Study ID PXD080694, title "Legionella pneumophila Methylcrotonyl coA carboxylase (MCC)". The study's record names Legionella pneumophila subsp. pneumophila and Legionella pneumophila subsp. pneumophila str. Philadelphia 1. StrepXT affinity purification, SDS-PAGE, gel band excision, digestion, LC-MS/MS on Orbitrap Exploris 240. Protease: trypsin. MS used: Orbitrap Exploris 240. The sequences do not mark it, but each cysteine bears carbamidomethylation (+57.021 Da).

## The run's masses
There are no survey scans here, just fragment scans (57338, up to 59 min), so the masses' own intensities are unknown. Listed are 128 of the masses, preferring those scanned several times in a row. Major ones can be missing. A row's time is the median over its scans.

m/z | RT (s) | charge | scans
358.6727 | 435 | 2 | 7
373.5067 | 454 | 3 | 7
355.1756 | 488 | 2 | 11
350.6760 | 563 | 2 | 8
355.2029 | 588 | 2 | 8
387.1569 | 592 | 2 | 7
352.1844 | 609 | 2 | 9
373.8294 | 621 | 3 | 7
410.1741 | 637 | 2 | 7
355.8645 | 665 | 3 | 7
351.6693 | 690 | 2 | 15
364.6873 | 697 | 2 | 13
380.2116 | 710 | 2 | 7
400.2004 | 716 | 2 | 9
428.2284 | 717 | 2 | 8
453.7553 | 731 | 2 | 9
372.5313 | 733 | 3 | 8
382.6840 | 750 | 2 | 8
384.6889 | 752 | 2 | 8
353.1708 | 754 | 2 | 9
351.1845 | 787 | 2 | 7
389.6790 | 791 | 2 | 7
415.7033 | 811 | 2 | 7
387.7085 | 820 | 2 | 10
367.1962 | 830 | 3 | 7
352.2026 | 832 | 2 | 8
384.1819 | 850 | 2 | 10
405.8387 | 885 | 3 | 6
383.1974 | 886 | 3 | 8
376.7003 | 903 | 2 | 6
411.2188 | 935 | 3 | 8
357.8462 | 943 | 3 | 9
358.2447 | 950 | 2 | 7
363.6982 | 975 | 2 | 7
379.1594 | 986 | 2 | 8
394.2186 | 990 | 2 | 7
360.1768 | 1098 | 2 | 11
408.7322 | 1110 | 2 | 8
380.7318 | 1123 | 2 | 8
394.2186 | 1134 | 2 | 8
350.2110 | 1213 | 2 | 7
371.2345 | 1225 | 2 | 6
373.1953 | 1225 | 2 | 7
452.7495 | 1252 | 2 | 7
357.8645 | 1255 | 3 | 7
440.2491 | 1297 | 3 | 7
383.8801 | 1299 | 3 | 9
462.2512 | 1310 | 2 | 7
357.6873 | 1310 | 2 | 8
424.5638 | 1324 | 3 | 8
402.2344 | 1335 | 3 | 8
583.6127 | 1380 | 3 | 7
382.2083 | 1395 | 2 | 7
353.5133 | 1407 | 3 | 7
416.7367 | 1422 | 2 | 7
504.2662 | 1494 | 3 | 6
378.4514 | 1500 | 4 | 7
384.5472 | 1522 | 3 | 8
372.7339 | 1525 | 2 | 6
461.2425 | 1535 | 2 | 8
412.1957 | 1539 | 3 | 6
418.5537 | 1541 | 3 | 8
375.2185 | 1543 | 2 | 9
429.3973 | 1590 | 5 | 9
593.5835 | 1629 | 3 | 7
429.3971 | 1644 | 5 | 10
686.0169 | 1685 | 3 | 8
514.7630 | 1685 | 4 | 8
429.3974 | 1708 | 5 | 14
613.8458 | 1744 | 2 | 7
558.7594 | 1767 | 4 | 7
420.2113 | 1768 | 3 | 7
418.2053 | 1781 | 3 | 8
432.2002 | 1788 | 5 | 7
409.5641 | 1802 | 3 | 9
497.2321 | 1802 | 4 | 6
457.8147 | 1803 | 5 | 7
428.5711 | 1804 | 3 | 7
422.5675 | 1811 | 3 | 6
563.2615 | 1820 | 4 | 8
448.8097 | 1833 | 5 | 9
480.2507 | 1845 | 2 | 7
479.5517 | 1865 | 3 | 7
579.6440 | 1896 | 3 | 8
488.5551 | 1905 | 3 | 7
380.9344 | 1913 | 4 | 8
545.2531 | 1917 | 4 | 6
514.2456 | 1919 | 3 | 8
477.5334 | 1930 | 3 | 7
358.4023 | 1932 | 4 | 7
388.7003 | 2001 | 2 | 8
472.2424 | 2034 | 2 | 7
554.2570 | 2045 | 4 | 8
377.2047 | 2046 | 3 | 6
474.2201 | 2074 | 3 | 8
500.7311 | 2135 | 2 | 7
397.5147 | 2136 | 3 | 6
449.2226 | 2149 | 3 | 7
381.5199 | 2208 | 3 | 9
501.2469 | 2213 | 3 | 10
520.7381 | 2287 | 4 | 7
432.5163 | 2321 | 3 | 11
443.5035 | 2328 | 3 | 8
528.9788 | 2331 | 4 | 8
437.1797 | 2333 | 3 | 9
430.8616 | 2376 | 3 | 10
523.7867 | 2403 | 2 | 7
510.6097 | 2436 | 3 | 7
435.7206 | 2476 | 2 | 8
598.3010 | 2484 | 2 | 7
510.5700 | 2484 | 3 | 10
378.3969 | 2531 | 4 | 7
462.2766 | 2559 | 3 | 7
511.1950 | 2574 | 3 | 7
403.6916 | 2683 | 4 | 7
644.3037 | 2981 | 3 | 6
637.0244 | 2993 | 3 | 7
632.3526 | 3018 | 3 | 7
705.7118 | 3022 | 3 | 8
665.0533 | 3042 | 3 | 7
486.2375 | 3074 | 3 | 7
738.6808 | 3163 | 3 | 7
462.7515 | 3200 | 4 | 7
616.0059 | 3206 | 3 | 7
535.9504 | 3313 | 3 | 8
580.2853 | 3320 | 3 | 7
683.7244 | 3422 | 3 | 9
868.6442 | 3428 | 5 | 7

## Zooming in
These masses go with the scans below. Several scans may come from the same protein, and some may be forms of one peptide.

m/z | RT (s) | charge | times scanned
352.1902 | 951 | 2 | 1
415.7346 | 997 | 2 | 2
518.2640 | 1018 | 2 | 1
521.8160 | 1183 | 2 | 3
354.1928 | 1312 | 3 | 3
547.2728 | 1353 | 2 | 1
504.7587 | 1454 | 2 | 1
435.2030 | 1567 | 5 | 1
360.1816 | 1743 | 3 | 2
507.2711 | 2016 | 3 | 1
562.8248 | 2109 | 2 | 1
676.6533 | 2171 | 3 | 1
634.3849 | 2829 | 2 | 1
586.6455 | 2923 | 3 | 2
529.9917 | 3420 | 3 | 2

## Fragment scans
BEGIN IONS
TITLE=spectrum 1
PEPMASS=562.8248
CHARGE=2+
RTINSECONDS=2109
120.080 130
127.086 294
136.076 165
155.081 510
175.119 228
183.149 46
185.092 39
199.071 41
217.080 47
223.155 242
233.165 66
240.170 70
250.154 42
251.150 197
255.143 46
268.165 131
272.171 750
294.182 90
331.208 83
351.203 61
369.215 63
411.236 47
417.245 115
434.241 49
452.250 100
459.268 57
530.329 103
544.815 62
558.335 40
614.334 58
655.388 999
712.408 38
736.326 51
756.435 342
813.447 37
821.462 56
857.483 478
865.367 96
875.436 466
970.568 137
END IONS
Rank 1: GPLTTPVGGGIR
Certainty: near certain, 99%
Other possibilities: nothing close
Protein: Isocitrate dehydrogenase [NADP] (icd, Q5ZXB6)
Fragment matches:
* 127.086 = a2
* 155.081 = b2
* 175.119 = y1
* 240.170 = a3
* 250.154 = b3-H2O
* 268.165 = b3
* 351.203 = b4-H2O
* 369.215 = b4
* 452.250 = b5-H2O
* 459.268 = y5
* 558.335 = y6
* 655.388 = y7
* 756.435 = y8
* 857.483 = y9
* 970.568 = y10

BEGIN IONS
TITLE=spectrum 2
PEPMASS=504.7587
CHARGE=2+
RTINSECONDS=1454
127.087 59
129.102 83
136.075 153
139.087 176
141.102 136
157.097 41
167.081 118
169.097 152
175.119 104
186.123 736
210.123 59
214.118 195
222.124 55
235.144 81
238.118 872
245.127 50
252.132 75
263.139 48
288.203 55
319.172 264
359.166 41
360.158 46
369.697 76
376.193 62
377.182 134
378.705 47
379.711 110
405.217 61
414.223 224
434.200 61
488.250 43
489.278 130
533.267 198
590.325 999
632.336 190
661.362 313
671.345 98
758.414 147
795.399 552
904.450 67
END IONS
Rank 1: NVYVVDGSR
Certainty: near certain, 99%
Other possibilities: nothing close
Protein: Thiolase (lpg1597, Q5ZV43)
Fragment matches:
* 136.075 = imm. Y
* 175.119 = y1
* 186.123 = a2
* 214.118 = b2
* 245.127 = y2-NH3
* 319.172 = y3
* 360.158 = b3-NH3
* 377.182 = b3
* 434.200 = y4
* 533.267 = y5
* 632.336 = y6
* 795.399 = y7

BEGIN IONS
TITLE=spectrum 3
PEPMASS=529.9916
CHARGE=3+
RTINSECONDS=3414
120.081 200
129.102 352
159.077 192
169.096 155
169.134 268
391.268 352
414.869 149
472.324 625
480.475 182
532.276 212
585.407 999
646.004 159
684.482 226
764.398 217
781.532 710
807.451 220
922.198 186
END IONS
Rank 1: FKPSYLAPVIALLR
Certainty: very likely, 90%
Other possibilities: nothing close
Protein: Thiolase (lpg1597, Q5ZV43)
Fragment matches:
* 120.081 = imm. F
* 169.096 = int AP
* 391.268 = y7++
* 472.324 = y4
* 532.276 = int PSYLA
* 585.407 = y5
* 684.482 = y6
* 781.532 = y7
* 807.451 = b7

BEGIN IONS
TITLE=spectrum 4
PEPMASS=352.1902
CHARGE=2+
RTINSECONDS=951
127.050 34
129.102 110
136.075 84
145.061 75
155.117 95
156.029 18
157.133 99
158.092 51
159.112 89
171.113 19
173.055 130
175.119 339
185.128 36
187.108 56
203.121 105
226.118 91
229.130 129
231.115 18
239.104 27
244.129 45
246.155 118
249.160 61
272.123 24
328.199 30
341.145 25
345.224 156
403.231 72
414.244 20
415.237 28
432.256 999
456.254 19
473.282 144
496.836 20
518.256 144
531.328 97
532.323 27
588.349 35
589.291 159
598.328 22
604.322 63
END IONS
Rank 1: GDVLGRS
Certainty: likely, 75%
Other possibilities: nothing close
Protein: Group 1 truncated hemoglobin (lpg2535, Q5ZSI2), if the peptide is right
Fragment matches:
* 145.061 = a2
* 173.055 = b2
* 244.129 = a3
* 272.123 = b3
* 414.244 = y4-H2O
* 432.256 = y4
* 531.328 = y5
* 598.328 = b6

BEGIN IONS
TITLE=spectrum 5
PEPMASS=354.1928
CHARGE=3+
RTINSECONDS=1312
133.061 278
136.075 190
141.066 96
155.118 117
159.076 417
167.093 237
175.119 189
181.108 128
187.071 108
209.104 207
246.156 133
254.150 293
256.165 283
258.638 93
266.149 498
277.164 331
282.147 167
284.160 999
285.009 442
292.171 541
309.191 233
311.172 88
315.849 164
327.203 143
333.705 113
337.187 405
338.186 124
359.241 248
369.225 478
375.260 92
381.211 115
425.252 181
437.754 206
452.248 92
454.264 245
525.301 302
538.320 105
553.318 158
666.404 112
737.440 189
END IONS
Rank 1: EGHQHLLAR
Certainty: very likely, 95%
Other possibilities: nothing close
Protein: Group 1 truncated hemoglobin (lpg2535, Q5ZSI2)
Fragment matches:
* 159.076 = a2
* 175.119 = y1
* 187.071 = b2
* 246.156 = y2
* 292.171 = y7+++
* 359.241 = y3
* 369.225 = y6++
* 437.754 = y7++
* 737.440 = y6

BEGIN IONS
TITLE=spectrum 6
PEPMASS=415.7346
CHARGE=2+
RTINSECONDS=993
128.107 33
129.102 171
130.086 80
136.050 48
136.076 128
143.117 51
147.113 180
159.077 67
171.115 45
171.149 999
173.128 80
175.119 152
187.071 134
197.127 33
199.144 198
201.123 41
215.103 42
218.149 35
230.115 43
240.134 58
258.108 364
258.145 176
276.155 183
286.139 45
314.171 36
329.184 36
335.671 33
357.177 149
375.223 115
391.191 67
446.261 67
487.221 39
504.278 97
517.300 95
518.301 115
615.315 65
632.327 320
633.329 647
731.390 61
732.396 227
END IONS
Rank 1: VVDAAVQ[Deamidated]K
Certainty: near certain, 99%
Other possibilities: nothing close
Protein: Isocitrate dehydrogenase [NADP] (icd, Q5ZXB6)
Fragment matches:
* 129.102 = y1-H2O
* 130.086 = y1-NH3
* 147.113 = y1
* 159.077 = int DA-CO
* 171.149 = a2
* 187.071 = int DA
* 199.144 = b2
* 215.103 = int VD
* 258.108 = int DAA
* 258.145 = y2-H2O
* 276.155 = y2
* 286.139 = int VDA
* 314.171 = b3
* 357.177 = int VDAA
* 375.223 = y3
* 446.261 = y4
* 517.300 = y5
* 632.327 = y6
* 731.390 = y7

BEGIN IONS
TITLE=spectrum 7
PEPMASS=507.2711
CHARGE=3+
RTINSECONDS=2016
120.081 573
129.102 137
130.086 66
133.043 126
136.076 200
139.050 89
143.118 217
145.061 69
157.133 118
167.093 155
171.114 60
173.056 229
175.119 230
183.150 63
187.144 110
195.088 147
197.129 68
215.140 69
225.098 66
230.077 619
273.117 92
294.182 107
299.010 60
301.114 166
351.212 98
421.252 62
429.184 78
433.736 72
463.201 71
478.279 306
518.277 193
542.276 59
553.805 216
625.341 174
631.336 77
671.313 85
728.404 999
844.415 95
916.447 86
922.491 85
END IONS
Rank 1: DGGAIALGHPIGASGAR
Certainty: near certain, 99%
Other possibilities: nothing close
Protein: Thiolase (lpg1597, Q5ZV43)
Fragment matches:
* 143.118 = int LG-CO
* 145.061 = a2
* 167.093 = int GH-CO
* 171.114 = int LG
* 173.056 = b2
* 175.119 = y1
* 195.088 = int GH
* 230.077 = b3
* 273.117 = a4
* 301.114 = b4
* 553.805 = y12++
* 728.404 = y8
* 922.491 = y10

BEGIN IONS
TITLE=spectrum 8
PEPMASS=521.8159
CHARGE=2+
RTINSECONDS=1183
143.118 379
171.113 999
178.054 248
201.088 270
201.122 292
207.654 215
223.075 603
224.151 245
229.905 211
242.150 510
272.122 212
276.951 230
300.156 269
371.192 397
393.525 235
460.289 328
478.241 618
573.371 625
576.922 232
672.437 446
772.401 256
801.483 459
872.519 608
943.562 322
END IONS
Rank 1: [Acetyl]-KAEITLGLR
Certainty: long shot, 25%
Other possibilities: K[Acetyl]AEITLGLR (long shot, 15%)
Protein: AcaB family transcriptional regulator (O6C86_11745, A0AAP3MD78), if the peptide is right
Fragment matches (top candidate):
* 143.118 = a1
* 171.113 = b1
* 201.088 = int AE
* 242.150 = b2
* 371.192 = b3
* 672.437 = y6
* 801.483 = y7
* 872.519 = y8

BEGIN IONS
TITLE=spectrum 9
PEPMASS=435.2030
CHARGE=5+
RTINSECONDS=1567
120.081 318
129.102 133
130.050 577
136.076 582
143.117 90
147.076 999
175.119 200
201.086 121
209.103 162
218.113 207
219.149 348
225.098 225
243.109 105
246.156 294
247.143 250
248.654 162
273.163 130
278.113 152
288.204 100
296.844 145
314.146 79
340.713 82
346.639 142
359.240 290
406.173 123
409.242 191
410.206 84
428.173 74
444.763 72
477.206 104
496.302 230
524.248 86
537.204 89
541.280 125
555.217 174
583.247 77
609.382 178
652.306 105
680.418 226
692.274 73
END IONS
Rank 1: HSGASDHYAENDAHALHLAR
Certainty: likely, 75%
Other possibilities: nothing close
Fragment matches:
* 136.076 = imm. Y
* 175.119 = y1
* 201.086 = int AE
* 209.103 = int AH
* 225.098 = b2
* 246.156 = y2
* 248.654 = y4++
* 273.163 = y7+++
* 278.113 = b6++
* 296.844 = y8+++
* 340.713 = y6++
* 346.639 = b7++
* 359.240 = y3
* 409.242 = y7++
* 428.173 = b8++
* 444.763 = y8++
* 496.302 = y4
* 537.204 = b6-H2O
* 555.217 = b6
* 609.382 = y5
* 680.418 = y6
* 692.274 = b7

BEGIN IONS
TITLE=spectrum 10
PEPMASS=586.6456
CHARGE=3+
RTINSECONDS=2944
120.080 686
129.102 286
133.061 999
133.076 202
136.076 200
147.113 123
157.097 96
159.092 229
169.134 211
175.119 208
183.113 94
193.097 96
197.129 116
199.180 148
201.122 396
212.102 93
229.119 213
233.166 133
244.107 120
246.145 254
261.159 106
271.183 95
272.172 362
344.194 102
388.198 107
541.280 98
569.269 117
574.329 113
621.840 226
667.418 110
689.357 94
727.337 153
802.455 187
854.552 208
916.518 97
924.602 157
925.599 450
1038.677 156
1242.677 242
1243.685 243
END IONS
Rank 1: VGGGPFPTELLDDVGKR with an M+1 precursor
Certainty: very likely, 90%
Other possibilities: nothing close
Protein: Adenylosuccinate synthetase (purA, Q5ZY86)
Fragment matches:
* 120.080 = imm. F
* 129.102 = a2
* 157.097 = b2
* 175.119 = y1
* 212.102 = int GGP
* 574.329 = y5
* 621.840 = y11++
* 689.357 = y6
* 1242.677 = y11
* 1243.685 = y11 13C

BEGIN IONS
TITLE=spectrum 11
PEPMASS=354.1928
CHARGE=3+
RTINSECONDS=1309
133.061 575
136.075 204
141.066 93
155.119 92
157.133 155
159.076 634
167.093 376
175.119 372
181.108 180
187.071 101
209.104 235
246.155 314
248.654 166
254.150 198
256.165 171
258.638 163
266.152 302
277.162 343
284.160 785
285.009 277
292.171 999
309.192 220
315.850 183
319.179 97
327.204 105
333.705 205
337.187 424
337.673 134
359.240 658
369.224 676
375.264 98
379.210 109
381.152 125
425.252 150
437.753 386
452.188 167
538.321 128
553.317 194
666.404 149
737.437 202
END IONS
Same precursor as scan 5 and at about the same time. Shared peaks include scan 5's b2, y1, y2, y3, y6, y6++, y7++ and y7+++.
Rank 1: EGHQHLLAR
Certainty: near certain, 99%
Other possibilities: nothing close
Protein: Group 1 truncated hemoglobin (lpg2535, Q5ZSI2)
Fragment matches:
* 159.076 = a2
* 175.119 = y1
* 187.071 = b2
* 246.155 = y2
* 292.171 = y7+++
* 359.240 = y3
* 369.224 = y6++
* 379.210 = int QHL
* 437.753 = y7++
* 452.188 = b4
* 737.437 = y6

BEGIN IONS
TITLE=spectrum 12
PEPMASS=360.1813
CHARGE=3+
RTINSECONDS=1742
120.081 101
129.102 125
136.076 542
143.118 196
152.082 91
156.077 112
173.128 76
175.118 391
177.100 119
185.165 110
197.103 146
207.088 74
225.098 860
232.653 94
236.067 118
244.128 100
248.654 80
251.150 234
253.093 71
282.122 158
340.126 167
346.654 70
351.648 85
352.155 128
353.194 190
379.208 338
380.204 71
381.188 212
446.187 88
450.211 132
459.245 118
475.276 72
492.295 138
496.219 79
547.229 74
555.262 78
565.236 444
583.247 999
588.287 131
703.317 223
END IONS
Rank 1: IVYDEFHR
Certainty: near certain, 98%
Other possibilities: nothing close
Protein: IcmB (DotO) (icmB, Q5ZYB6)
Fragment matches:
* 120.081 = imm. F
* 136.076 = imm. Y
* 175.118 = y1
* 185.165 = a2
* 459.245 = y3
* 588.287 = y4
* 703.317 = y5

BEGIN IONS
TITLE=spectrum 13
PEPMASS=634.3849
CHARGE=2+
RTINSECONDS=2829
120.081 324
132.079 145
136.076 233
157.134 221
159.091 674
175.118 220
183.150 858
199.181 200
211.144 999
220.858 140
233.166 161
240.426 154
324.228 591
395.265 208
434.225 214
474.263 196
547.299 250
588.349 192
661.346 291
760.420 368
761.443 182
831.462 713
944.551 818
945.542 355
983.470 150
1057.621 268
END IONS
Rank 1: no confident match

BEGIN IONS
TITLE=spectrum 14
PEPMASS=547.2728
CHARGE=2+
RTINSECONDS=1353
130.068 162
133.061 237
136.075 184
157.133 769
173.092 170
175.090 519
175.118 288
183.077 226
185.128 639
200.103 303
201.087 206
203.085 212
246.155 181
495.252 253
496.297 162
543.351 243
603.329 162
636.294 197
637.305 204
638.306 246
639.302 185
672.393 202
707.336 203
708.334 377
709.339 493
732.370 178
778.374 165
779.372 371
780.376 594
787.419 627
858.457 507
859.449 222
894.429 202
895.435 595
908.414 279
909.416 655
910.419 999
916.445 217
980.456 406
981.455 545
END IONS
Rank 1: ALEAAM[Oxidation]IDNK with an M+2 precursor
Certainty: toss-up, 40%
Other possibilities: nothing close
Protein: Lon protease (lon, Q5ZUE1), if the peptide is right
Fragment matches:
* 157.133 = a2
* 185.128 = b2
* 636.294 = y5
* 707.336 = y6
* 708.334 = y6 13C
* 709.339 = y6 13C2
* 778.374 = y7
* 779.372 = y7 13C
* 780.376 = y7 13C2

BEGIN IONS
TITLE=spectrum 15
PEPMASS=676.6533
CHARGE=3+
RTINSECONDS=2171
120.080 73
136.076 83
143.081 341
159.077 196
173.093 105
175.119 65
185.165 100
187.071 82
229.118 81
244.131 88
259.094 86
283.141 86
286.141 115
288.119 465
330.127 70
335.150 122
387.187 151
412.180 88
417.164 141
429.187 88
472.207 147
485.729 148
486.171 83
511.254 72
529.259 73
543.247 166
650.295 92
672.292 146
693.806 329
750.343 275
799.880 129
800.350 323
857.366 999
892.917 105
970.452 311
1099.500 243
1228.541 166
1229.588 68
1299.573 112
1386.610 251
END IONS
Rank 1: AATGEVISAEELGGAEAHCR
Certainty: likely, 75%
Other possibilities: nothing close
Fragment matches:
* 143.081 = b2
* 159.077 = int TG
* 173.093 = int AT
* 175.119 = y1
* 187.071 = int GE
* 229.118 = int EV
* 244.131 = b3
* 259.094 = int EE
* 283.141 = b4-H2O
* 286.141 = int GEV
* 288.119 = int TGE
* 335.150 = y2
* 387.187 = int TGEV
* 412.180 = b5-H2O
* 417.164 = int SAEE
* 429.187 = y8++
* 472.207 = y3
* 485.729 = y9++
* 511.254 = b6-H2O
* 529.259 = b6
* 543.247 = y4
* 650.295 = y12++
* 672.292 = y5
* 693.806 = y13++
* 750.343 = y14++
* 799.880 = y15++
* 800.350 = y7
* 857.366 = y8
* 892.917 = y17++
* 970.452 = y9
* 1099.500 = y10
* 1228.541 = y11
* 1299.573 = y12
* 1386.610 = y13

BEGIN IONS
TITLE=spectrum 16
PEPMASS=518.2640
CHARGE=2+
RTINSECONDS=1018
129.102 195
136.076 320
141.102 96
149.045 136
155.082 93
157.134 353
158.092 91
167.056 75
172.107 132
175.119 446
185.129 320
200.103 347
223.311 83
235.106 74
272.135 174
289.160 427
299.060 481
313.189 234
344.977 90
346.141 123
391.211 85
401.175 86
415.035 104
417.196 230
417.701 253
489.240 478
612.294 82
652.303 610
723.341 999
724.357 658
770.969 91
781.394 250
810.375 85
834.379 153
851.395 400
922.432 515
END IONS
Rank 1: IAQAYAENR
Certainty: near certain, 99%
Other possibilities: nothing close
Protein: Thiolase (lpg1597, Q5ZV43)
Fragment matches:
* 136.076 = imm. Y
* 157.134 = a2
* 158.092 = y1-NH3
* 172.107 = int AQ-CO
* 175.119 = y1
* 185.129 = b2
* 200.103 = int AQ
* 235.106 = int AY
* 272.135 = y2-NH3
* 289.160 = y2
* 313.189 = b3
* 401.175 = y3-NH3
* 417.196 = y7-H2O++
* 489.240 = y4
* 652.303 = y5
* 723.341 = y6
* 834.379 = y7-NH3
* 851.395 = y7
* 922.432 = y8

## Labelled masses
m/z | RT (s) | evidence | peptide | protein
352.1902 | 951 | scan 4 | GDVLGRS (uncertain) | Group 1 truncated hemoglobin (Q5ZSI2), if the peptide is right
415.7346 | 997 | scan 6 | VVDAAVQ[Deamidated]K | icd
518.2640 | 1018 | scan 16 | IAQAYAENR | Thiolase (Q5ZV43)
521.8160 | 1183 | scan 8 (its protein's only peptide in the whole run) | [Acetyl]-KAEITLGLR (only a guess) | AcaB family transcriptional regulator (A0AAP3MD78), if the peptide is right (rests on one peptide)
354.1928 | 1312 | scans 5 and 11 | EGHQHLLAR | Group 1 truncated hemoglobin (Q5ZSI2)
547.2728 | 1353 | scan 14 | ALEAAM[Oxidation]IDNK with an M+2 precursor (only a guess) | lon, if the peptide is right
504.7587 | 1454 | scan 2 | NVYVVDGSR | Thiolase (Q5ZV43)
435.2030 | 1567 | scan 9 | HSGASDHYAENDAHALHLAR (uncertain) | -
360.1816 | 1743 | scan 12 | IVYDEFHR | icmB
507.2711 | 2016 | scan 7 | DGGAIALGHPIGASGAR | Thiolase (Q5ZV43)
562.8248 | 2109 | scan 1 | GPLTTPVGGGIR | icd
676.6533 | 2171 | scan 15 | AATGEVISAEELGGAEAHCR (uncertain) | -
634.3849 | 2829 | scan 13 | unassigned | -
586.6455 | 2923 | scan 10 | VGGGPFPTELLDDVGKR with an M+1 precursor | purA
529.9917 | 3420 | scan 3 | FKPSYLAPVIALLR | Thiolase (Q5ZV43)

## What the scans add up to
- Scans 1 and 6: 2 peptides of Isocitrate dehydrogenase [NADP] (icd, Q5ZXB6). These scans cover residues 54-61 and 107-118 of its 422 residues.
- Scans 2, 3, 7 and 16: 4 peptides of Thiolase (lpg1597, Q5ZV43). These scans cover residues 11-19, 159-172, 212-220 and 380-396 of its 439 residues.